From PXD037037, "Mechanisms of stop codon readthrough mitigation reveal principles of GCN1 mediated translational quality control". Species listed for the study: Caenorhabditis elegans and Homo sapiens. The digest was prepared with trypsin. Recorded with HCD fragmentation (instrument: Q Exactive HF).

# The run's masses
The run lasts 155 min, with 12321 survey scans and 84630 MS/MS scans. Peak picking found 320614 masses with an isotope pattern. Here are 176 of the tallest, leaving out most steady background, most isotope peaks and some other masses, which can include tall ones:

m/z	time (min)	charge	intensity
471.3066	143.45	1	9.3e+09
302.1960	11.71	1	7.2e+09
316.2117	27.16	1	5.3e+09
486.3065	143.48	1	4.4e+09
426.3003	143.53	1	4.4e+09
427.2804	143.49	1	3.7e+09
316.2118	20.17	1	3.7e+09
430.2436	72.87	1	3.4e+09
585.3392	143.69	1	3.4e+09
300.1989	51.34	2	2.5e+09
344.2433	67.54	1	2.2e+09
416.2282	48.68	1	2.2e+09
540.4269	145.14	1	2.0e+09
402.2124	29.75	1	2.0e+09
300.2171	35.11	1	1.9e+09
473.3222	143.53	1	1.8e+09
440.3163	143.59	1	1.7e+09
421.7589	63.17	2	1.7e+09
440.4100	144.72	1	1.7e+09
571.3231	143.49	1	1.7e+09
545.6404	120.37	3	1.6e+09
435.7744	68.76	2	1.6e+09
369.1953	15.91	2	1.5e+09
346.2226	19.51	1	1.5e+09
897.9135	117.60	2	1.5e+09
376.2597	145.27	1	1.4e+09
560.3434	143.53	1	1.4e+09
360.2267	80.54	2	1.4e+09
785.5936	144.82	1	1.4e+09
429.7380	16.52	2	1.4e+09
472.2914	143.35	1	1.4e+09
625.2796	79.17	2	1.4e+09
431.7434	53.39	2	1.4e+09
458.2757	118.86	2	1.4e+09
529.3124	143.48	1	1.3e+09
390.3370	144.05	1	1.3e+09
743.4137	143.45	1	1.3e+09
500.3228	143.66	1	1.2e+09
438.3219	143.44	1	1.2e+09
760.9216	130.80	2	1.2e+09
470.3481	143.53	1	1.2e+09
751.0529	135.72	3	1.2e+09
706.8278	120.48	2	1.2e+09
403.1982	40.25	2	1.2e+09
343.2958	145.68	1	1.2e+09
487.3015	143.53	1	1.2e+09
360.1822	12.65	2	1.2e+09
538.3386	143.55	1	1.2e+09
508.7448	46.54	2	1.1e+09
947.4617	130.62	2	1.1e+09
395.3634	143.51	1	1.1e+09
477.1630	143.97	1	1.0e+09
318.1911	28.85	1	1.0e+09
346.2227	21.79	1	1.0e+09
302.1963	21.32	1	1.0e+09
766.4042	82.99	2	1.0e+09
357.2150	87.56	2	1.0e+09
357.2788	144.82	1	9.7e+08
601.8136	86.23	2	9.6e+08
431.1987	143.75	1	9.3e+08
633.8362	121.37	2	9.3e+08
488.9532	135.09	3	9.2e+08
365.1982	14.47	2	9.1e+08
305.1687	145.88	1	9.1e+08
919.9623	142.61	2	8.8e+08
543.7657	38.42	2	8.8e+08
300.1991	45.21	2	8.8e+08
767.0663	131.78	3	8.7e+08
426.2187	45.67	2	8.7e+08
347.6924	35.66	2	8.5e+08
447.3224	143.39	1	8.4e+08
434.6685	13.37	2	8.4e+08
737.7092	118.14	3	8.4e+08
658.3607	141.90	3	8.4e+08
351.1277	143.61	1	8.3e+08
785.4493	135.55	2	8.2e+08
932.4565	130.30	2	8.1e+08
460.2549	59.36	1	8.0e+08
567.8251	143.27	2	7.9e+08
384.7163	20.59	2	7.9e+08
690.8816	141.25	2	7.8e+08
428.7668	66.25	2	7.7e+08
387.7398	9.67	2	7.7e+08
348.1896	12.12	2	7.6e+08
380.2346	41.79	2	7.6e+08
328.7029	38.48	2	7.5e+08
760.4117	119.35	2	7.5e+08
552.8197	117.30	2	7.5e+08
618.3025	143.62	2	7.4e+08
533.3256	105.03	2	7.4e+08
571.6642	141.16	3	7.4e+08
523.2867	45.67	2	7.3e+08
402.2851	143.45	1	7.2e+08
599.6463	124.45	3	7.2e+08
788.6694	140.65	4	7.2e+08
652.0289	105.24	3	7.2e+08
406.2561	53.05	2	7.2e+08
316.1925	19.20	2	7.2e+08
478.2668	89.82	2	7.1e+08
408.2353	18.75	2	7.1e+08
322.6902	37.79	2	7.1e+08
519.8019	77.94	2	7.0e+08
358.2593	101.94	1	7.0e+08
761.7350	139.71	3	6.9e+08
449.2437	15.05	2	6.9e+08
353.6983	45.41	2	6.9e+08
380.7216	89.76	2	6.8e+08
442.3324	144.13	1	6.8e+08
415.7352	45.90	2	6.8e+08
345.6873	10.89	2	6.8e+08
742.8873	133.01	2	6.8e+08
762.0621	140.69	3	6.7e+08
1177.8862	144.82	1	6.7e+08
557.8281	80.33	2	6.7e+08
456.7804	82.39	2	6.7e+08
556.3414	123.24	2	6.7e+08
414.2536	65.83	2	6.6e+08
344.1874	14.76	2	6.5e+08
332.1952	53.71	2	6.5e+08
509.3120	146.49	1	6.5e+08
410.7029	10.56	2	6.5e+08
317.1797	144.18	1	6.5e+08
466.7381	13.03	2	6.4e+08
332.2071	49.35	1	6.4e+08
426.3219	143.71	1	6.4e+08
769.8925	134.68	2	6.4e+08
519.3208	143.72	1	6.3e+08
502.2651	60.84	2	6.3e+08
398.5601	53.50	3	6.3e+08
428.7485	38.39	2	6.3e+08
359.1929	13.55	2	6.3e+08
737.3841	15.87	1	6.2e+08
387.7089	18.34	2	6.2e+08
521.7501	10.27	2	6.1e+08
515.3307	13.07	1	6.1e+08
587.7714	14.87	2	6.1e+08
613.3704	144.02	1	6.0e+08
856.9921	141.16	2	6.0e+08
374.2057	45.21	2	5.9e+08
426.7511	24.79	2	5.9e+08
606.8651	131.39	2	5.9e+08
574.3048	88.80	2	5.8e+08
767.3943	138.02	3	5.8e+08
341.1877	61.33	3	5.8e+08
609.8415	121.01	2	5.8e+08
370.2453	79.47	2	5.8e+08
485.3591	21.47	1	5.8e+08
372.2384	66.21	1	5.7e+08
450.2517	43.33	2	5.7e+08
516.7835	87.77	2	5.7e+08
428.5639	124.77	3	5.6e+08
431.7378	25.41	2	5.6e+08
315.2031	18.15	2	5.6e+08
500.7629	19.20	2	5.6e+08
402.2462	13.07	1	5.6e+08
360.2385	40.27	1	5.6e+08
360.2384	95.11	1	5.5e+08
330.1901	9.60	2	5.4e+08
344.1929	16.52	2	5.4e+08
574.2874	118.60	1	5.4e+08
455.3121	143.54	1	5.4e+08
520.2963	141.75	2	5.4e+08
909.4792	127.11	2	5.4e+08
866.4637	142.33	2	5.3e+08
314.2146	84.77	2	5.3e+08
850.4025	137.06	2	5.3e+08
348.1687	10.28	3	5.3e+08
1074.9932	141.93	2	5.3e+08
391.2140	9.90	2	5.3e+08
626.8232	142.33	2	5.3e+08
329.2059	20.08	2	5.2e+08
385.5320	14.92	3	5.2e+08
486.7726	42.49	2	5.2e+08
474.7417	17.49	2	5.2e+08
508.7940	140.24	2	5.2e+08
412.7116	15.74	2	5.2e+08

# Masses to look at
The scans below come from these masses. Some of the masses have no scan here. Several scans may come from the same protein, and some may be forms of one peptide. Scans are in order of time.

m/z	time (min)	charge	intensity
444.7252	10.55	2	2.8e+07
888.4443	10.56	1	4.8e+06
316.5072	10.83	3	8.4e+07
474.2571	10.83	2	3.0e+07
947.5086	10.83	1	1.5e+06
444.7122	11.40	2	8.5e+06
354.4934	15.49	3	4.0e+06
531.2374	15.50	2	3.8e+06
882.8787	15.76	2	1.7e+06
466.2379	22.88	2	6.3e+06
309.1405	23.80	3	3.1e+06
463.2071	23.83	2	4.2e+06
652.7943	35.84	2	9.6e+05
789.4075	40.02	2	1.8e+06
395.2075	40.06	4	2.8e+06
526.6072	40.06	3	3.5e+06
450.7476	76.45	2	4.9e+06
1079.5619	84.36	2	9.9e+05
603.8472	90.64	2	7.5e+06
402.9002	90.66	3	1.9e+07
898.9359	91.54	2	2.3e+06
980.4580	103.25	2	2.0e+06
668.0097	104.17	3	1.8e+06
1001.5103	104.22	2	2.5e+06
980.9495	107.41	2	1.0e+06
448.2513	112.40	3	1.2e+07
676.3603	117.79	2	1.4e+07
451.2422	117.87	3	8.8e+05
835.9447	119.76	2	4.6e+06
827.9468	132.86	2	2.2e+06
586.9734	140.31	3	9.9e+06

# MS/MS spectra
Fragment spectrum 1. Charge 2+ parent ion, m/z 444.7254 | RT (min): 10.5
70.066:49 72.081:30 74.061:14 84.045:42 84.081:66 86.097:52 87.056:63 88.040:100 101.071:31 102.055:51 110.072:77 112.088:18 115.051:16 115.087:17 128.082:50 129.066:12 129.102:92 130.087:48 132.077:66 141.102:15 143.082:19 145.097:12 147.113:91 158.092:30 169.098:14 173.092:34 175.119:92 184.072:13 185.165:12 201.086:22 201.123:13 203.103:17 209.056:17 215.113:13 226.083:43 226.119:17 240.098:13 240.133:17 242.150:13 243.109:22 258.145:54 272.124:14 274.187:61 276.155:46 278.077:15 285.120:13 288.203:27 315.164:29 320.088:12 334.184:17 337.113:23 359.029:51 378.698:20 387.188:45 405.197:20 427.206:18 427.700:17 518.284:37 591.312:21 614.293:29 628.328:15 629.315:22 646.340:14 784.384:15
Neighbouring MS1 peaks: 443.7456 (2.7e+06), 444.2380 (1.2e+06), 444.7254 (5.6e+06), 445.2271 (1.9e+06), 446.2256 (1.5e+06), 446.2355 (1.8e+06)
Labelled peaks: 147.11 is y1, 276.16 is y2, 405.20 is y3, 518.28 is y4, 646.34 is y5, 243.11 is b2, 129.10 is y1-H2O, 130.09 is y1-NH3, 258.15 is y2-H2O, 387.19 is y3-H2O, 628.33 is y5-H2O, 629.32 is y5-NH3, 315.16 is y5-NH3++, 378.70 is y6-H2O++, 226.08 is b2-NH3, 87.06 is a1, 215.11 is a2, 84.05 is imm E-H2O, 84.08 is imm K-NH3, 86.10 is imm L/I, 101.07 is imm Q, 102.06 is imm E
Matches:
1) NQQLEEK: confident
Source protein: MICOS complex subunit MIC60-1 (immt-1, Q22505)

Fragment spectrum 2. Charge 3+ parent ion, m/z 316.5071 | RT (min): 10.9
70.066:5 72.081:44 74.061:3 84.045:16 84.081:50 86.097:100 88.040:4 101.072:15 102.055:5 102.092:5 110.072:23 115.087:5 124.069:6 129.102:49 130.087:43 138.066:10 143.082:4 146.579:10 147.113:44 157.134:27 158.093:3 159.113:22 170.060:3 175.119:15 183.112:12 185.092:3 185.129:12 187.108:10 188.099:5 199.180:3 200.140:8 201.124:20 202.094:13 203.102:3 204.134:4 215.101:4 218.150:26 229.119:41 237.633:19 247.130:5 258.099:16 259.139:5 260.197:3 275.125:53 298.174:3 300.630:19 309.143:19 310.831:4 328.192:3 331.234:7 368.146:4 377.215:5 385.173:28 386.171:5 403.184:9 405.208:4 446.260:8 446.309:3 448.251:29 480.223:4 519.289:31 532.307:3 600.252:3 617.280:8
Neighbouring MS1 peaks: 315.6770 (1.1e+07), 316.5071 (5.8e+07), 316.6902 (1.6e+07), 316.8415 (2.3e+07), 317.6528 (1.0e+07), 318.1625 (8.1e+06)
Labelled peaks: 147.11 is y1, 74.06 is y1++, 218.15 is y2, 331.23 is y3, 446.26 is y4, 275.13 is b2, 138.07 is b2++, 403.18 is b3, 202.09 is b3++, 617.28 is b5, 309.14 is b5++, 129.10 is y1-H2O, 130.09 is y1-NH3, 200.14 is y2-H2O, 201.12 is y2-NH3, 328.19 is y6-H2O++, 385.17 is b3-H2O, 600.25 is b5-NH3, 300.63 is b5-NH3++, 247.13 is a2, 310.83 is p-NH3+++, 157.13 is int LA-CO, 185.13 is int LA, 187.11 is int VD-CO, 215.10 is int VD, 229.12 is int DL, 480.22 is int HQVD, 72.08 is imm V, 84.05 is imm Q-NH3, 84.08 is imm K-NH3, 86.10 is imm L/I, 88.04 is imm D, 101.07 is imm Q, 110.07 is imm H
Matches:
1) HHQVDLAK: confident
Source protein: Aspartate--tRNA ligase, cytoplasmic (dars-1, Q03577)

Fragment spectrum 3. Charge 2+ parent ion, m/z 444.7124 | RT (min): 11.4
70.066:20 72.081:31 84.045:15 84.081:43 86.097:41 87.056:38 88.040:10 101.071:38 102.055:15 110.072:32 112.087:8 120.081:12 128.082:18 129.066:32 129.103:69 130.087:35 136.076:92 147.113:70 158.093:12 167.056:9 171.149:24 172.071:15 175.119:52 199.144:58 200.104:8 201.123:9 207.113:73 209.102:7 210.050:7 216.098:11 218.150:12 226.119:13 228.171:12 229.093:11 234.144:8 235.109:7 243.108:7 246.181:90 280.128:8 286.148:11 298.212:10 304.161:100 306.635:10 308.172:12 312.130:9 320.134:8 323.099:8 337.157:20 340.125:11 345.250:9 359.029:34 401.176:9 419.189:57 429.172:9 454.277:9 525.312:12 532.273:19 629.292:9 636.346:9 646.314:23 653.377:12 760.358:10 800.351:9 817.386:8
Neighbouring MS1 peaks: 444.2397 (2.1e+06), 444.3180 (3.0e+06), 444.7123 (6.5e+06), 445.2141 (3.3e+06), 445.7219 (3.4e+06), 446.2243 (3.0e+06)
Labelled peaks: 175.12 is y1, 304.16 is y2, 419.19 is y3, 532.27 is y4, 646.31 is y5, 760.36 is y6, 817.39 is y7, 129.07 is b2, 243.11 is b3, 158.09 is y1-NH3, 286.15 is y2-H2O, 401.18 is y3-H2O, 629.29 is y5-NH3, 800.35 is y7-NH3, 340.13 is b4-NH3, 101.07 is a2, 84.05 is imm E-H2O, 86.10 is imm L/I, 87.06 is imm N, 88.04 is imm D, 102.06 is imm E, 112.09 is imm R-NH3
Matches:
1) AGNNIDER: confident
Source protein: MICOS complex subunit MIC60-1 (immt-1, Q22505)

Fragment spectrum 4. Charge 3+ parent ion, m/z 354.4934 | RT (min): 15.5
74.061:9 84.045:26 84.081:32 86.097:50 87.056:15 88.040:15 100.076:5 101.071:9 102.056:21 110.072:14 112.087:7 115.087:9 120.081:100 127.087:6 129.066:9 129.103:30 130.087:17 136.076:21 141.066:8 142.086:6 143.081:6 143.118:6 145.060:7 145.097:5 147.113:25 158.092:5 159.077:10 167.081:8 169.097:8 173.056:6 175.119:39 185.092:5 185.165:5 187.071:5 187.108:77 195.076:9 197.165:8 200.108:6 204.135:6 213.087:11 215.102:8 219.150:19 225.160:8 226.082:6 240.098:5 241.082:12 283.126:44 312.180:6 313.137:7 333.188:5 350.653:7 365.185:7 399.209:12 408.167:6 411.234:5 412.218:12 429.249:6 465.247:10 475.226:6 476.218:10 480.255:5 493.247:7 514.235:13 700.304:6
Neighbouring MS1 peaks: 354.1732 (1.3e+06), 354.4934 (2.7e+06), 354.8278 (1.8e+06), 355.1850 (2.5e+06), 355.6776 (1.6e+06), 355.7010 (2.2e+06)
Labelled peaks: 175.12 is y1, 312.18 is y2, 399.21 is y3, 200.11 is y3++, 514.24 is y4, 700.30 is y6, 350.65 is y6++, 408.17 is y7++, 158.09 is y1-NH3, 313.14 is y5-H2O++, 219.15 is a2, 84.05 is imm E-H2O, 88.04 is imm D, 102.06 is imm E, 110.07 is imm H, 112.09 is imm R-NH3, 120.08 is imm F
Matches:
1) FVDGEDSHR: confident
Source protein: Dihydroorotate dehydrogenase (quinone), mitochondrial (dhod-1, O01815)

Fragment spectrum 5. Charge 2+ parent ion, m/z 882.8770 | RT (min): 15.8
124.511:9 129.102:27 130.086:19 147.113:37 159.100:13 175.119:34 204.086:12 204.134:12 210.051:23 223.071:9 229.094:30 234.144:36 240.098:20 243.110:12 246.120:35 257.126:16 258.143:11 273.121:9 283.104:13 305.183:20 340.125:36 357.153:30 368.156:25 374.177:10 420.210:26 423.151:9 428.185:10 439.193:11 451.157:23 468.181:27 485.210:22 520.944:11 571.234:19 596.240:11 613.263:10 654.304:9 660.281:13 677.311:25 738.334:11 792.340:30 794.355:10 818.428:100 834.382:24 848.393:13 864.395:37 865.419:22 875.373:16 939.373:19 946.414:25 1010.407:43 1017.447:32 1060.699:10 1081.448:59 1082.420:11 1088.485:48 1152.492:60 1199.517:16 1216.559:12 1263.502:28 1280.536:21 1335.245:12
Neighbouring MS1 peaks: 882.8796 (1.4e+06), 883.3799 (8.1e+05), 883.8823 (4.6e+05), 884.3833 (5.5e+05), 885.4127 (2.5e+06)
Labelled peaks: 147.11 is y1, 234.14 is y2, 305.18 is y3, 420.21 is y4, 677.31 is y6, 792.34 is y7, 939.37 is y8, 1010.41 is y9, 1081.45 is y10, 1152.49 is y11, 1280.54 is y12, 229.09 is b3, 357.15 is b4, 485.21 is b5, 613.26 is b6, 129.10 is y1-H2O, 130.09 is y1-NH3, 660.28 is y6-NH3, 875.37 is y8-CH4SO, 946.41 is y9-CH4SO, 1017.45 is y10-CH4SO, 1088.49 is y11-CH4SO, 1263.50 is y12-NH3, 340.13 is b4-NH3, 468.18 is b5-NH3, 596.24 is b6-NH3, 243.11 is int NQ, 257.13 is int QQ
Matches:
1) GGNQQQAAAM(+15.99)DQEDASK: confident
Source protein: Aspartate--tRNA ligase, cytoplasmic (dars-1, Q03577)

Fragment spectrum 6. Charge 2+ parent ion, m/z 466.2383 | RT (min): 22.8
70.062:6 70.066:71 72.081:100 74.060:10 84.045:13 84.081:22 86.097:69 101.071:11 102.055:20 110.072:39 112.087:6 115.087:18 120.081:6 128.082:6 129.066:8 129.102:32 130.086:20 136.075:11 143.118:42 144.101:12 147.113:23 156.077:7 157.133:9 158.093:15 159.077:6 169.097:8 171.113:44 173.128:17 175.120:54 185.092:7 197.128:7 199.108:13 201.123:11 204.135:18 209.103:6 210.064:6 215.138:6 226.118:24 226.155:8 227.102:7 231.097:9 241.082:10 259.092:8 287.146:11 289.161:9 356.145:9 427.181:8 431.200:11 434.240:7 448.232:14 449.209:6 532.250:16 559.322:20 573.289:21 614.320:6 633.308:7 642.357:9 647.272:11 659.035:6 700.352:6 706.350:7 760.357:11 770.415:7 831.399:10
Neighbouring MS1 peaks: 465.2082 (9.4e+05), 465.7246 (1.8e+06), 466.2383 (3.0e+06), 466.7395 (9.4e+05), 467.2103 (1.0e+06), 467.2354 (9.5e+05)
Labelled peaks: 175.12 is y1, 289.16 is y2, 532.25 is y4, 647.27 is y5, 760.36 is y6, 831.40 is y7, 171.11 is b2, 158.09 is y1-NH3, 143.12 is a2, 72.08 is imm V, 84.05 is imm E-H2O, 86.10 is imm L/I, 102.06 is imm E, 112.09 is imm R-NH3
Matches:
1) VALDNENR at M+1: confident
Source protein: MICOS complex subunit MIC60-1 (immt-1, Q22505)

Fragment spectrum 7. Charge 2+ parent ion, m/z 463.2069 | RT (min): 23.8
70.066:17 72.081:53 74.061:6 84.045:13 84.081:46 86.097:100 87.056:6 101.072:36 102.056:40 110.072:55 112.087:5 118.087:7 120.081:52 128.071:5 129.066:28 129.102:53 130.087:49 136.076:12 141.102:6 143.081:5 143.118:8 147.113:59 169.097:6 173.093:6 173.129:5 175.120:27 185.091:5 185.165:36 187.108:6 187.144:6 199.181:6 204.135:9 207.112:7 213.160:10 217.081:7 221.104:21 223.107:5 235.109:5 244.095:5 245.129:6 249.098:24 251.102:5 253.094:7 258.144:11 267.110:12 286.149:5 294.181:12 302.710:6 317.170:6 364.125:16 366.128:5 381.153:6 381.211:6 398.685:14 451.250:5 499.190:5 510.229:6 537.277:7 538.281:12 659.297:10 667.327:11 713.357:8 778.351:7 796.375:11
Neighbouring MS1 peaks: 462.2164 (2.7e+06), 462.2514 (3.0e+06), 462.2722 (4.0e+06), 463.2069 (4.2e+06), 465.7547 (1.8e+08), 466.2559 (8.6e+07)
Labelled peaks: 147.11 is y1, 294.18 is y2, 381.21 is y3, 659.30 is y5, 796.38 is y6, 398.69 is y6++, 267.11 is b2, 129.10 is y1-H2O, 130.09 is y1-NH3, 778.35 is y6-H2O, 249.10 is b2-H2O, 364.13 is b3-H2O, 381.15 is b6-H2O++, 102.06 is a1, 366.13 is int DYS, 84.05 is imm E-H2O, 84.08 is imm K-NH3, 110.07 is imm H, 120.08 is imm F, 136.08 is imm Y
Matches:
1) EHDYSFK: probable
Source protein: Inositol-3-phosphate synthase (inos-1, G5ED01)

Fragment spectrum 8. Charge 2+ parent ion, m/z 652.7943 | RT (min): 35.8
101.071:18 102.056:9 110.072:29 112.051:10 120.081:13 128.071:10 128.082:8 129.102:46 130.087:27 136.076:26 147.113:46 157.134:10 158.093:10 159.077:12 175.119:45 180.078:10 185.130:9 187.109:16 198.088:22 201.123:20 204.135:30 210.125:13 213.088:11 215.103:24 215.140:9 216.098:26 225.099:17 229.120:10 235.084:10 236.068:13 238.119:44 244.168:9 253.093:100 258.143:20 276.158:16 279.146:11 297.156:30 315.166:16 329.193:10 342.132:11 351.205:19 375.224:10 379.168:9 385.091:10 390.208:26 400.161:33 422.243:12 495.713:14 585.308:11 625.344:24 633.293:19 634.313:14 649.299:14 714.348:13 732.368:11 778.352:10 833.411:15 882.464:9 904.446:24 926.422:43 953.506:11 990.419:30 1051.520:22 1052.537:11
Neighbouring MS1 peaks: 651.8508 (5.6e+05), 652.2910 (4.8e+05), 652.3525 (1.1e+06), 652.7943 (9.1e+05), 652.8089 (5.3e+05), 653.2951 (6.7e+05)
Labelled peaks: 175.12 is y1, 649.30 is y5, 990.42 is y8, 495.71 is y8++, 216.10 is b2, 315.17 is b3, 158.09 is y1-NH3, 926.42 is y8-CH4SO, 198.09 is b2-H2O, 297.16 is b3-H2O, 101.07 is a1, 102.06 is imm E
Matches:
1) QSVPDEPM(+15.99)TER: confident
Source protein: Gamma-secretase subunit aph-1 (aph-1, O45876)

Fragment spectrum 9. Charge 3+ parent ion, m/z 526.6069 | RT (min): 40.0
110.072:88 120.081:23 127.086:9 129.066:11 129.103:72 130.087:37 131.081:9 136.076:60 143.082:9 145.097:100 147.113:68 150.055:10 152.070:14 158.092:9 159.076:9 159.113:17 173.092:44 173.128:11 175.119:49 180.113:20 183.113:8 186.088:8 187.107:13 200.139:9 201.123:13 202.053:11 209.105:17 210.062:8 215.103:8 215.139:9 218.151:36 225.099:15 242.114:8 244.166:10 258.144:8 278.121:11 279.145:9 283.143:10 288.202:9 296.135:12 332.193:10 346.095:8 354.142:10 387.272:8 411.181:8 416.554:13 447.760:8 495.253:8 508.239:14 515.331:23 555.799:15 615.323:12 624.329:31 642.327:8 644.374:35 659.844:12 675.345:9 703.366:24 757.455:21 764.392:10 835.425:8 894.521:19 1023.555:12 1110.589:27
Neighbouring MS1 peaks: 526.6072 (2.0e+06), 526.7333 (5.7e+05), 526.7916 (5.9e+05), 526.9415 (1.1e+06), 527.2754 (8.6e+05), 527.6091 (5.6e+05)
Labelled peaks: 175.12 is y1, 288.20 is y2, 387.27 is y3, 515.33 is y4, 644.37 is y5, 757.46 is y6, 894.52 is y7, 447.76 is y7++, 1023.56 is y8, 1110.59 is y9, 555.80 is y9++, 624.33 is y10++, 659.84 is y11++, 703.37 is y12++, 173.09 is b2, 411.18 is b8++, 158.09 is y1-NH3, 615.32 is y10-H2O++, 242.11 is b3-H2O, 145.10 is a2, 131.08 is int AS-CO, 159.08 is int AS, 209.11 is int AH, 225.10 is int HS, 296.14 is int SAH, 354.14 is int HSE, 110.07 is imm H
Matches:
1) TASAHSEHLEQVIR: confident
Source protein: MICOS complex subunit MIC60-1 (immt-1, Q22505)

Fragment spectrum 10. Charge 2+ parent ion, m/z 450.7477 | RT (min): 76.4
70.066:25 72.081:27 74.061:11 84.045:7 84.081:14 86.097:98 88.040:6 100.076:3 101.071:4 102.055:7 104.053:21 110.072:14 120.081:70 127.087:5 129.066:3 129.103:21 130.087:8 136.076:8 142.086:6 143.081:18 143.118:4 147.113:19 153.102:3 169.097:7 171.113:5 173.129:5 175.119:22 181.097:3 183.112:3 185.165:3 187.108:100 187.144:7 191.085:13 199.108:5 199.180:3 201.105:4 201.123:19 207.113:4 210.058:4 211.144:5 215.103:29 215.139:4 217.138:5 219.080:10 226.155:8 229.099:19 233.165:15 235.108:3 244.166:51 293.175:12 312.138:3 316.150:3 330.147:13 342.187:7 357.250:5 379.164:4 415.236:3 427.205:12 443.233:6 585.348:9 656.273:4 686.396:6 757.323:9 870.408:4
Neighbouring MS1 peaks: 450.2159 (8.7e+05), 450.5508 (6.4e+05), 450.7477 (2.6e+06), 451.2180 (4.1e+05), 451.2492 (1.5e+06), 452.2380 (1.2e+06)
Labelled peaks: 147.11 is y1, 244.17 is y2, 357.25 is y3, 585.35 is y5, 293.18 is y5++, 686.40 is y6, 215.10 is b2, 316.15 is b3, 129.10 is y1-H2O, 130.09 is y1-NH3, 226.16 is y2-H2O, 88.04 is a1, 187.11 is a2, 171.11 is int TP-CO, 173.13 is int VT-CO, 181.10 is int TP-H2O, 183.11 is int VT-H2O, 199.11 is int TP, 201.11 is int PM-CO, 201.12 is int VT, 211.14 is int IP, 229.10 is int PM, 312.14 is int TPM-H2O, 330.15 is int TPM, 342.19 is int PMI, 443.23 is int TPMI, 70.07 is imm P, 72.08 is imm V, 74.06 is imm T, 84.08 is imm K-NH3, 86.10 is imm L/I, 104.05 is imm M
Matches:
1) DVTPMIPK: probable
Source protein: MICOS complex subunit MIC60-1 (immt-1, Q22505)

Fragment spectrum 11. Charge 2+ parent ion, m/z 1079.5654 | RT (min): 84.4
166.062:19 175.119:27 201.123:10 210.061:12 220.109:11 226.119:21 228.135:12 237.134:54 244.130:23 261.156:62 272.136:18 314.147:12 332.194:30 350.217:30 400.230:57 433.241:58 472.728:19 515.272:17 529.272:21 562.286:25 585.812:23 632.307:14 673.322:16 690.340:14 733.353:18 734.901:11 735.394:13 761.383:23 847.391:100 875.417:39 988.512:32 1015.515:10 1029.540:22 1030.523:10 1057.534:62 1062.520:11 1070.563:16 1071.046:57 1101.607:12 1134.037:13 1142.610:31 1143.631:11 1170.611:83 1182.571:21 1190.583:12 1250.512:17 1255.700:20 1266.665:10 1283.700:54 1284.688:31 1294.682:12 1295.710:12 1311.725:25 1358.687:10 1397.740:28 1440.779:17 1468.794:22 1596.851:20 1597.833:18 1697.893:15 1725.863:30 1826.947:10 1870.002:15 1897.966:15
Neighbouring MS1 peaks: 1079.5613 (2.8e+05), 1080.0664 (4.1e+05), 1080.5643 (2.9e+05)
Labelled peaks: 261.16 is y2, 332.19 is y3, 433.24 is y4, 562.29 is y5, 690.34 is y6, 761.38 is y7, 875.42 is y8, 988.51 is y9, 1101.61 is y10, 1311.73 is y12, 1597.83 is y15, 272.14 is b2, 632.31 is b6, 733.35 is b7, 847.39 is b8, 1057.53 is b10, 529.27 is b10++, 1170.61 is b11, 585.81 is b11++, 1283.70 is b12, 1397.74 is b13, 1468.79 is b14, 734.90 is b14++, 1596.85 is b15, 1725.86 is b16, 1826.95 is b17, 1897.97 is b18, 244.13 is y2-NH3, 673.32 is y6-NH3, 1294.68 is y12-NH3, 1266.67 is b12-NH3, 1029.54 is a10, 1255.70 is a12, 1440.78 is a14, 1697.89 is a16, 1070.56 is p-H2O++, 1071.05 is p-NH3++, 228.14 is int LN, 314.15 is int NAQ
Matches:
1) RDSTTATNPLLLNAQETANK: confident
Source protein: MICOS complex subunit MIC60-1 (immt-1, Q22505)

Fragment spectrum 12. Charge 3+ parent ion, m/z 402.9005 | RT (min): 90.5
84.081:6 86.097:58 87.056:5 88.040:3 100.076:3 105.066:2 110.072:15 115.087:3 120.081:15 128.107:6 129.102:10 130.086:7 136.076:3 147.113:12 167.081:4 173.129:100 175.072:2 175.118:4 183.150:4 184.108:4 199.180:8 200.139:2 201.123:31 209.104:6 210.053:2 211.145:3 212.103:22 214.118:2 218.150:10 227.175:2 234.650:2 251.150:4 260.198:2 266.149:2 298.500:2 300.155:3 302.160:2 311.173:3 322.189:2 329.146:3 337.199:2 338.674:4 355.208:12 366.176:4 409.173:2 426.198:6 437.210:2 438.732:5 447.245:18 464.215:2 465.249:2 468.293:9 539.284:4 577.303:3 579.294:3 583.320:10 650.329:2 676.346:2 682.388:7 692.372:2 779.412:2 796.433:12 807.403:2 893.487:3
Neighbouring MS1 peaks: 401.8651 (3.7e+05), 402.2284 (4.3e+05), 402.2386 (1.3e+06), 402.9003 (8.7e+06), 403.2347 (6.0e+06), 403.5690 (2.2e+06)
Labelled peaks: 147.11 is y1, 218.15 is y2, 355.21 is y3, 468.29 is y4, 234.65 is y4++, 583.32 is y5, 682.39 is y6, 796.43 is y7, 893.49 is y8, 447.25 is y8++, 298.50 is y8+++, 201.12 is b2, 129.10 is y1-H2O, 130.09 is y1-NH3, 200.14 is y2-H2O, 337.20 is y3-H2O, 779.41 is y7-NH3, 438.73 is y8-NH3++, 173.13 is a2, 183.15 is int LP-CO, 184.11 is int PN-CO, 199.18 is int IL-CO, 209.10 is int HA, 211.15 is int LP, 212.10 is int PN, 214.12 is int NV, 227.18 is int IL, 251.15 is int IH, 311.17 is int PNV, 322.19 is int IHA, 329.15 is int NVD, 366.18 is int DIH, 426.20 is int PNVD, 465.25 is int VDIH, 539.28 is int PNVDI, 676.35 is int PNVDIH, 84.08 is imm K-NH3, 86.10 is imm L/I, 87.06 is imm N, 88.04 is imm D, 110.07 is imm H
Matches:
1) SILPNVDIHAK: confident
Source protein: MICOS complex subunit MIC60-1 (immt-1, Q22505)

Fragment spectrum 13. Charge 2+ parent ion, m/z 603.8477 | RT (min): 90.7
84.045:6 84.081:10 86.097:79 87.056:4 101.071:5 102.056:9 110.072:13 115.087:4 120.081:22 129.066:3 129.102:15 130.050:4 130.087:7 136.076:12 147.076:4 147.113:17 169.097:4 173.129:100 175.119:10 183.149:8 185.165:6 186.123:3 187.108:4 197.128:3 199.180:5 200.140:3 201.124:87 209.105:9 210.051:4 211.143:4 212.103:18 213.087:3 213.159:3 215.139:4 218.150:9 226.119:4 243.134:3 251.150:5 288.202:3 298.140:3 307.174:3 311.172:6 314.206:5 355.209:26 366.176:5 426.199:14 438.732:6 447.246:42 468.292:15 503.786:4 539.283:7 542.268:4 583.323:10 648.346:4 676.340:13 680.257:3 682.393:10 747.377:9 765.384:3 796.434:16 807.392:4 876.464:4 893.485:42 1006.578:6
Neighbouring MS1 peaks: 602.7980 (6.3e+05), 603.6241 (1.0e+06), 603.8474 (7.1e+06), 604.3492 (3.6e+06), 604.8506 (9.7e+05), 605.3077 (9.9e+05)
The same neutral mass as scan 12, at another charge and at about the same time. Recurring here: scan 12's y2, y3, y4, y5, y6, y7, y8 and y8++.
Labelled peaks: 147.11 is y1, 218.15 is y2, 355.21 is y3, 468.29 is y4, 583.32 is y5, 682.39 is y6, 796.43 is y7, 893.49 is y8, 447.25 is y8++, 1006.58 is y9, 503.79 is y9++, 201.12 is b2, 314.21 is b3, 129.10 is y1-H2O, 130.09 is y1-NH3, 200.14 is y2-H2O, 876.46 is y8-NH3, 438.73 is y8-NH3++, 173.13 is a2, 183.15 is int LP-CO, 209.11 is int HA, 211.14 is int LP, 212.10 is int PN, 251.15 is int IH, 311.17 is int PNV, 366.18 is int DIH, 426.20 is int PNVD, 539.28 is int PNVDI, 676.34 is int PNVDIH, 84.08 is imm K-NH3, 86.10 is imm L/I, 87.06 is imm N, 110.07 is imm H
Matches:
1) SILPNVDIHAK: confident
Source protein: MICOS complex subunit MIC60-1 (immt-1, Q22505)

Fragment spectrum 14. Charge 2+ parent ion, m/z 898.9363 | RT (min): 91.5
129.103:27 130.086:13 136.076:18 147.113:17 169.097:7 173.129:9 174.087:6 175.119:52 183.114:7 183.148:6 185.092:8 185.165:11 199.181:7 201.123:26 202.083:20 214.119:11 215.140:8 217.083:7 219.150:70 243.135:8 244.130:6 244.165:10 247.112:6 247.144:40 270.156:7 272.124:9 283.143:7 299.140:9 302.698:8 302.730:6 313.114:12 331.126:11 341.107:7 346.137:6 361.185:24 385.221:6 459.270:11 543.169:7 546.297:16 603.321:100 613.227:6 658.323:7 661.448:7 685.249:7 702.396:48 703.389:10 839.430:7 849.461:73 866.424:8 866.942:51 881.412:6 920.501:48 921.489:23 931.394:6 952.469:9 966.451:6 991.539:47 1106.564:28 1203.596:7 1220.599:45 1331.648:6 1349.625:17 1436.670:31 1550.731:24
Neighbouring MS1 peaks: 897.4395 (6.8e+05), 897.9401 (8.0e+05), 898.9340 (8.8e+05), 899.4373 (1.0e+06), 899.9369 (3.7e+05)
Labelled peaks: 175.12 is y1, 459.27 is y4, 546.30 is y5, 603.32 is y6, 702.40 is y7, 849.46 is y8, 920.50 is y9, 991.54 is y10, 1106.56 is y11, 1220.60 is y12, 1349.63 is y13, 1436.67 is y14, 1550.73 is y15, 247.14 is b2, 361.19 is b3, 385.22 is y3-NH3, 1203.60 is y12-NH3, 1331.65 is y13-H2O, 931.39 is b9-NH3, 219.15 is a2, 174.09 is int NS-CO, 202.08 is int NS, 214.12 is int VN, 217.08 is int SE, 244.13 is int VGS, 313.11 is int NSE-H2O, 331.13 is int NSE
Matches:
1) FVNSENDAAFVGSGNIR: confident
Source protein: Autotransporter domain-containing protein (C15B12.4, Q18005)

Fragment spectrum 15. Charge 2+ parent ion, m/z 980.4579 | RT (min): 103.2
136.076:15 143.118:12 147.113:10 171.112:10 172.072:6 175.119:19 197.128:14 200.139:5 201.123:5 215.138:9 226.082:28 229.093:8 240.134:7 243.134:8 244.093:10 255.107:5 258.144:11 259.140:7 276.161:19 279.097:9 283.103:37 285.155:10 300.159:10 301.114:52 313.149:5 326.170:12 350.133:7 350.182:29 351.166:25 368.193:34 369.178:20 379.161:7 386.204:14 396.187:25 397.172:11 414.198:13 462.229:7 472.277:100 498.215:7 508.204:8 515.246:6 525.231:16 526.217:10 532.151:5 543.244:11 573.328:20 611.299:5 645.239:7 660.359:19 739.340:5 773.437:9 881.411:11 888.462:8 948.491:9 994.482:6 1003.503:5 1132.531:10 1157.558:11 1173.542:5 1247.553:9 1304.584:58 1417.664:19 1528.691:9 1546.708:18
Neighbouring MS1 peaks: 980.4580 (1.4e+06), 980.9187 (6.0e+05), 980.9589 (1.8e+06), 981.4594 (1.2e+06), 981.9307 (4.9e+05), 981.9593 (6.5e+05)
Labelled peaks: 147.11 is y1, 472.28 is y4, 573.33 is y5, 660.36 is y6, 773.44 is y7, 888.46 is y8, 1003.50 is y9, 1132.53 is y10, 1247.55 is y11, 1304.58 is y12, 1417.66 is y13, 1546.71 is y14, 244.09 is b2, 301.11 is b3, 414.20 is b4, 543.24 is b5, 258.14 is y2-H2O, 1528.69 is y14-H2O, 226.08 is b2-H2O, 283.10 is b3-H2O, 396.19 is b4-H2O, 397.17 is b4-NH3, 525.23 is b5-H2O, 526.22 is b5-NH3, 386.20 is a4, 515.25 is a5, 143.12 is int GI-CO, 171.11 is int GI, 172.07 is int NG, 197.13 is int PV, 201.12 is int LS, 215.14 is int IE-CO, 243.13 is int IE, 285.16 is int NGI, 326.17 is int PVE
Matches:
1) ENGIEIGDEDDLSTPVEK: confident
Source protein: Aspartate--tRNA ligase, cytoplasmic (dars-1, Q03577)

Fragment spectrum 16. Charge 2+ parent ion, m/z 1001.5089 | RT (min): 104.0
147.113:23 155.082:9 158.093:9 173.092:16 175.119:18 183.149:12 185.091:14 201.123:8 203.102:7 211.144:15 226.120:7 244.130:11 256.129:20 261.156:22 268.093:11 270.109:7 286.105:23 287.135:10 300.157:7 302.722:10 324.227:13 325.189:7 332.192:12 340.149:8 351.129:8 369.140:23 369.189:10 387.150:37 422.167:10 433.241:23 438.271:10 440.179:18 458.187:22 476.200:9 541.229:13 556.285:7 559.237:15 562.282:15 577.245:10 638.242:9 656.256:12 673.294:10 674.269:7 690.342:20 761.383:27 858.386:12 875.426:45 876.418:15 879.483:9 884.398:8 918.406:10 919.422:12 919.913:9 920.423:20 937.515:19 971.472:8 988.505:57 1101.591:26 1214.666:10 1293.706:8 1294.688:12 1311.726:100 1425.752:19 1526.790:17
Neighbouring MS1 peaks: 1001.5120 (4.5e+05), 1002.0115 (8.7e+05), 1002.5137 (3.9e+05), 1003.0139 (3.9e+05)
Relative to scan 11, this peptide measures about 156.11 Da lighter. Recurring here: that scan's y4, y5, y6, y7, y8, y9, y10 and y12. Moved by the same mass: scan 11's b6 to 476.20 (b5 here), b7 to 577.25 (b6 here).
Labelled peaks: 147.11 is y1, 261.16 is y2, 332.19 is y3, 433.24 is y4, 562.28 is y5, 690.34 is y6, 761.38 is y7, 875.43 is y8, 988.51 is y9, 1101.59 is y10, 1214.67 is y11, 1311.73 is y12, 476.20 is b5, 577.25 is b6, 244.13 is y2-NH3, 858.39 is y8-NH3, 971.47 is y9-NH3, 1293.71 is y12-H2O, 286.11 is b3-H2O, 387.15 is b4-H2O, 458.19 is b5-H2O, 559.24 is b6-H2O, 674.27 is b7-NH3, 884.40 is b9-NH3, 155.08 is int TA-H2O, 173.09 is int TA, 183.15 is int PL-CO, 185.09 is int TT-H2O, 203.10 is int TT, 211.14 is int PL, 287.14 is int ATN, 324.23 is int PLL, 325.19 is int NPL, 438.27 is int NPLL
Matches:
1) DSTTATNPLLLNAQETANK: confident
Source protein: MICOS complex subunit MIC60-1 (immt-1, Q22505)

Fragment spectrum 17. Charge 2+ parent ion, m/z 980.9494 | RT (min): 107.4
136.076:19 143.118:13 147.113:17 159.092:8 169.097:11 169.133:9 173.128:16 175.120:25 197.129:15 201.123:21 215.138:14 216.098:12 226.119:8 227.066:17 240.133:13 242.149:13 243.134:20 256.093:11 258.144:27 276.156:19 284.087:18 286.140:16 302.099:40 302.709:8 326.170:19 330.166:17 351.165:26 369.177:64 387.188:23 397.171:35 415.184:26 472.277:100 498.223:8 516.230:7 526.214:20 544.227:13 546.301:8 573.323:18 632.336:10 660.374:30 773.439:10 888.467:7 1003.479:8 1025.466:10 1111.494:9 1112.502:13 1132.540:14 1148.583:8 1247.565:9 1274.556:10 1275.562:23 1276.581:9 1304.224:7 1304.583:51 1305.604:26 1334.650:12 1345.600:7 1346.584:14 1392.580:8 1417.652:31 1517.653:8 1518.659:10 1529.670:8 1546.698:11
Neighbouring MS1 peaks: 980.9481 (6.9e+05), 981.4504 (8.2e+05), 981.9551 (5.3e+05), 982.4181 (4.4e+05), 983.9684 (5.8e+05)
Against scan 15, this peptide measures about 0.98 Da heavier. Shared peaks include that scan's y5, y7, y8, y10, y11, y12, y13 and y14. Moved by the same mass: that scan's b3 to 302.10, b4 to 415.18, b5 to 544.23.
Labelled peaks: 147.11 is y1, 276.16 is y2, 472.28 is y4, 573.32 is y5, 773.44 is y7, 888.47 is y8, 1132.54 is y10, 1247.57 is y11, 1304.58 is y12, 1417.65 is y13, 1546.70 is y14, 302.10 is b3, 415.18 is b4, 544.23 is b5, 258.14 is y2-H2O, 1529.67 is y14-NH3, 227.07 is b2-H2O, 284.09 is b3-H2O, 397.17 is b4-H2O, 526.21 is b5-H2O, 387.19 is a4, 516.23 is a5, 169.13 is int PV-CO, 173.13 is int LS-CO, 197.13 is int PV, 201.12 is int LS, 215.14 is int IE-CO, 243.13 is int IE, 286.14 is int N(+0.98)GI, 326.17 is int PVE
Matches:
1) EN(+0.98)GIEIGDEDDLSTPVEK: probable
Source protein: Aspartate--tRNA ligase, cytoplasmic (dars-1, Q03577)

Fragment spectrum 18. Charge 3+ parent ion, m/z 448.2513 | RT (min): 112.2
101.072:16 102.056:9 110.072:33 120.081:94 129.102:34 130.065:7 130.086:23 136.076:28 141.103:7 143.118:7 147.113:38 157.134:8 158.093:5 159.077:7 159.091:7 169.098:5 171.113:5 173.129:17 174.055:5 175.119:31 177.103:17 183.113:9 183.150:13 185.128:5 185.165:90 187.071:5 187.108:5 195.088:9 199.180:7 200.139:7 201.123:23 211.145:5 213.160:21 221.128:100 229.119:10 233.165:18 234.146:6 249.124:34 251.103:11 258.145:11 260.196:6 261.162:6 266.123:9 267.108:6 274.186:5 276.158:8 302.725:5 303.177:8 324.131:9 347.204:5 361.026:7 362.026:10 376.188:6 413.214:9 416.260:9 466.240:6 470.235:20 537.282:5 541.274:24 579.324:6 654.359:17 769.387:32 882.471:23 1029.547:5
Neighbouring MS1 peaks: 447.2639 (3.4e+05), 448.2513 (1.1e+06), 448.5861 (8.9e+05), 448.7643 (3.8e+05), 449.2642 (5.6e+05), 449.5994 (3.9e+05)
Labelled peaks: none
Matches: unassigned

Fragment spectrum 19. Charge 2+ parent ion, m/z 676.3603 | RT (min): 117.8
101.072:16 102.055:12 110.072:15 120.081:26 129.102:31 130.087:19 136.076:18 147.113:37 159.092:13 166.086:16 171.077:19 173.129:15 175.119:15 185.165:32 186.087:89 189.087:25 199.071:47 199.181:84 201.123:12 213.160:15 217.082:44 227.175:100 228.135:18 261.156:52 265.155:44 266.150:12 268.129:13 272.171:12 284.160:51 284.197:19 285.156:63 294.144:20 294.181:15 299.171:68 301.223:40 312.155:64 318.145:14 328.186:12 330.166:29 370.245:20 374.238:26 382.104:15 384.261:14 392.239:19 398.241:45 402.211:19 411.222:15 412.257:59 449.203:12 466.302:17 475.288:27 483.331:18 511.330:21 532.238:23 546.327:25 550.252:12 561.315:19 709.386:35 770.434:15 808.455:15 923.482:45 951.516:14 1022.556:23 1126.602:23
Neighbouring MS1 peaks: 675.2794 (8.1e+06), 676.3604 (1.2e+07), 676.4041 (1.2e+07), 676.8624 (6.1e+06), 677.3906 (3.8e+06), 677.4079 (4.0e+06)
Labelled peaks: 147.11 is y1, 261.16 is y2, 374.24 is y3, 475.29 is y4, 546.33 is y5, 709.39 is y6, 808.46 is y7, 923.48 is y8, 1022.56 is y9, 217.08 is b2, 330.17 is b3, 129.10 is y1-H2O, 130.09 is y1-NH3, 199.07 is b2-H2O, 312.16 is b3-H2O, 411.22 is b4-H2O, 102.06 is a1, 189.09 is a2, 328.19 is int IVD, 449.20 is int DVYA, 136.08 is imm Y
Matches:
1) ESIVDVYATINK: confident
Source protein: Aspartate--tRNA ligase, cytoplasmic (dars-1, Q03577)

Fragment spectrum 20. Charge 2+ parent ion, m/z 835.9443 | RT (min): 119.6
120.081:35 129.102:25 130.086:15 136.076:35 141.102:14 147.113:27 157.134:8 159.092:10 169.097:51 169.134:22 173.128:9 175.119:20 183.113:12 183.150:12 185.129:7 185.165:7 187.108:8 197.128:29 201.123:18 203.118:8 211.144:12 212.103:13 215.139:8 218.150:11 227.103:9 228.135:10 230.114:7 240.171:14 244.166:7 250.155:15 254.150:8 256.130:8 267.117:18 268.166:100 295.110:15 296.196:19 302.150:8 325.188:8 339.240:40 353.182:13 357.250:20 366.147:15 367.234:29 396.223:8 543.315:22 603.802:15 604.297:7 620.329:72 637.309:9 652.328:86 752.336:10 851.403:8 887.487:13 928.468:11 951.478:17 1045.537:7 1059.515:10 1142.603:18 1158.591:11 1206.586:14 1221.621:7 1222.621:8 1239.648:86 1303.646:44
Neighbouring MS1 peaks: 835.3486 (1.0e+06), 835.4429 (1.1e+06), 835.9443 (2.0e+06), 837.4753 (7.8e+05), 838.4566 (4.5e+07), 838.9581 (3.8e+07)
Labelled peaks: 175.12 is y1, 951.48 is y8, 1206.59 is y11, 603.80 is y11++, 1303.65 is y12, 652.33 is y12++, 169.10 is b2, 268.17 is b3, 367.23 is b4, 1045.54 is y10-CH4SO, 1142.60 is y11-CH4SO, 1239.65 is y12-CH4SO, 620.33 is y12-CH4SO++, 250.16 is b3-H2O, 141.10 is a2, 240.17 is a3, 339.24 is a4, 256.13 is int PGT, 296.20 is int PVV, 353.18 is int PPGT, 366.15 is int AFM(+15.99), 120.08 is imm F
Matches:
1) APVVPPGTPISNAFM(+15.99)R at M+1: likely
2) APVVPPGTP(+15.99)ISNAFMR at M+1: unlikely
The doubt is over which residue is modified.
Source protein: Inositol-3-phosphate synthase (inos-1, G5ED01), if the peptide is right

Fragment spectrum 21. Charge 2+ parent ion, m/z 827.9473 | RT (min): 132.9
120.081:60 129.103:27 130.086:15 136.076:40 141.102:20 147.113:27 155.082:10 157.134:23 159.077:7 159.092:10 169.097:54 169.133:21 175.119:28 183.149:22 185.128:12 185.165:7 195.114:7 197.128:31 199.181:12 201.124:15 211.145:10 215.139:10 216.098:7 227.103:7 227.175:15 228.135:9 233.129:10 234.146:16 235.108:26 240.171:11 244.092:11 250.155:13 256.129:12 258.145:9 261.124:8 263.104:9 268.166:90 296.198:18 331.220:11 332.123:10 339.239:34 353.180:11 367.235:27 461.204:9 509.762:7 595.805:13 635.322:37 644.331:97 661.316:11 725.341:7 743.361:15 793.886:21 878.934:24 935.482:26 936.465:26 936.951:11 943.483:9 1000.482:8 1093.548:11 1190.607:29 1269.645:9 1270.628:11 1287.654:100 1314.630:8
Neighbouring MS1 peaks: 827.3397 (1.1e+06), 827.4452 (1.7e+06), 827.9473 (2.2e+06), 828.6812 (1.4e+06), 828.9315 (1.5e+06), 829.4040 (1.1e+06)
Labelled peaks: 175.12 is y1, 725.34 is y6, 935.48 is y8, 1093.55 is y10, 1190.61 is y11, 595.81 is y11++, 1287.65 is y12, 644.33 is y12++, 169.10 is b2, 268.17 is b3, 367.24 is b4, 509.76 is y9-H2O++, 1269.65 is y12-H2O, 1270.63 is y12-NH3, 635.32 is y12-H2O++, 250.16 is b3-H2O, 141.10 is a2, 240.17 is a3, 339.24 is a4, 155.08 is int PG, 159.08 is int GT, 169.13 is int PV-CO, 183.15 is int PI-CO, 195.11 is int PP, 197.13 is int PV, 201.12 is int IS, 211.15 is int PI, 256.13 is int PGT, 296.20 is int PVV, 353.18 is int PPGT, 120.08 is imm F
Matches:
1) APVVPPGTPISNAFMR at M+1: confident
Source protein: Inositol-3-phosphate synthase (inos-1, G5ED01)

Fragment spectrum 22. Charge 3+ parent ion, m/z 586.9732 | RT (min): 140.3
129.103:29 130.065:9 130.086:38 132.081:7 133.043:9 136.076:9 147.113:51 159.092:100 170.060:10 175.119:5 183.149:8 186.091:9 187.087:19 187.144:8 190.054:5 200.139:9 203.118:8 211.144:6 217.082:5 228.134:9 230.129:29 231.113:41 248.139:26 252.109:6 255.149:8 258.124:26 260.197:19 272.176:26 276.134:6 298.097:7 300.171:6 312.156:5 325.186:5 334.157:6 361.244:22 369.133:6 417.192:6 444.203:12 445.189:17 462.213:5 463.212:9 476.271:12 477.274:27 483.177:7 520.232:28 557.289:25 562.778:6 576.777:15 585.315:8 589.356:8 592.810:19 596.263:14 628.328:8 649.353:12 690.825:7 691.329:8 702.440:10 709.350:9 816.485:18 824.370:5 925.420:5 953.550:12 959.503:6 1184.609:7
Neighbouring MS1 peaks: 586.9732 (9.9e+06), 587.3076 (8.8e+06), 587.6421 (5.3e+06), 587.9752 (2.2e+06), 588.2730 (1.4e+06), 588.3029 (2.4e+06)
Labelled peaks: 147.11 is y1, 260.20 is y2, 361.24 is y3, 476.27 is y4, 589.36 is y5, 702.44 is y6, 816.49 is y7, 953.55 is y8, 477.27 is y8++, 557.29 is y9++, 1184.61 is y10, 592.81 is y10++, 649.35 is y11++, 276.13 is b2, 462.21 is b3, 129.10 is y1-H2O, 130.09 is y1-NH3, 230.13 is y4-NH3++, 258.12 is b2-H2O, 444.20 is b3-H2O, 445.19 is b3-NH3, 628.33 is b5-H2O, 925.42 is b7-H2O, 463.21 is b7-H2O++, 520.23 is b8-H2O++, 576.78 is b9-H2O++, 690.83 is b11-H2O++, 248.14 is a2, 200.14 is int NL-CO, 217.08 is int DT, 228.13 is int NL, 252.11 is int HN, 272.18 is int WI-CO, 298.10 is int C(+57.02)H, 300.17 is int WI, 334.16 is int FW, 369.13 is int AC(+57.02)H, 483.18 is int AC(+57.02)HN, 133.04 is imm C(cam), 159.09 is imm W, 691.33 is b11-H2O++ iso1
Matches:
1) QFWIAC(+57.02)HNLIDTLK: confident
Source protein: MICOS complex subunit MIC60-1 (immt-1, Q22505)

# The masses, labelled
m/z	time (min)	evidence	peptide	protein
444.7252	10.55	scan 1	NQQLEEK	immt-1
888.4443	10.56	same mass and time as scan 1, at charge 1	NQQLEEK	immt-1
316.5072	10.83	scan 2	HHQVDLAK	dars-1
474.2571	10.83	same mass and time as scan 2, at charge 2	HHQVDLAK	dars-1
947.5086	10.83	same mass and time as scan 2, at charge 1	HHQVDLAK	dars-1
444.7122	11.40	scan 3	AGNNIDER	immt-1
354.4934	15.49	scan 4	FVDGEDSHR	dhod-1
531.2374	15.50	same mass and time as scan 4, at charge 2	FVDGEDSHR	dhod-1
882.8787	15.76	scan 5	GGNQQQAAAM(+15.99)DQEDASK	dars-1
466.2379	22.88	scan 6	VALDNENR at M+1	immt-1
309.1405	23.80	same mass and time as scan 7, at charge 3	EHDYSFK	inos-1
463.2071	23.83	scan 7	EHDYSFK	inos-1
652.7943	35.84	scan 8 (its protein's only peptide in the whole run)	QSVPDEPM(+15.99)TER	aph-1 (rests on one peptide)
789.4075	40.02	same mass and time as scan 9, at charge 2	TASAHSEHLEQVIR	immt-1
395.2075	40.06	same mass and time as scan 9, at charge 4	TASAHSEHLEQVIR	immt-1
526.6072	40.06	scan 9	TASAHSEHLEQVIR	immt-1
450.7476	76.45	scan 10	DVTPMIPK	immt-1
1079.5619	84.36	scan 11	RDSTTATNPLLLNAQETANK	immt-1
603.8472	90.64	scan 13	SILPNVDIHAK	immt-1
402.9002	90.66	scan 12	SILPNVDIHAK	immt-1
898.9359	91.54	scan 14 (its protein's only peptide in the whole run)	FVNSENDAAFVGSGNIR	C15B12.4 (rests on one peptide)
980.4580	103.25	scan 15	ENGIEIGDEDDLSTPVEK	dars-1
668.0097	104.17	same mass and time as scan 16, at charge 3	DSTTATNPLLLNAQETANK	immt-1
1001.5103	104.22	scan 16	DSTTATNPLLLNAQETANK	immt-1
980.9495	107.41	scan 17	EN(+0.98)GIEIGDEDDLSTPVEK	dars-1
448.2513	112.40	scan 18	unlabelled	-
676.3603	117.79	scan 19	ESIVDVYATINK	dars-1
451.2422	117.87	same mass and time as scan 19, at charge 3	ESIVDVYATINK	dars-1
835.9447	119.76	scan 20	APVVPPGTPISNAFM(+15.99)R at M+1 (uncertain)	inos-1, if the peptide is right
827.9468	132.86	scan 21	APVVPPGTPISNAFMR at M+1	inos-1
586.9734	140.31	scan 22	QFWIAC(+57.02)HNLIDTLK	immt-1

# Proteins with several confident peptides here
- Scans 1, 3, 6, 9, 10, 11, 12, 13, 16 and 22: 9 peptides of MICOS complex subunit MIC60-1 (immt-1, Q22505). These scans cover residues 143-150, 160-166, 251-270, 312-322, 416-429, 476-483, 487-500 and 505-512 of its 679 residues.
- Scans 2, 5, 15, 17 and 19: 4 peptides of Aspartate--tRNA ligase, cytoplasmic (dars-1, Q03577). These scans cover residues 34-50, 135-146, 387-404 and 474-481 of its 531 residues.
- Scans 7 and 21: 2 peptides of Inositol-3-phosphate synthase (inos-1, G5ED01). These scans cover residues 51-57 and 473-488 of its 525 residues. Scan 20 may belong here too.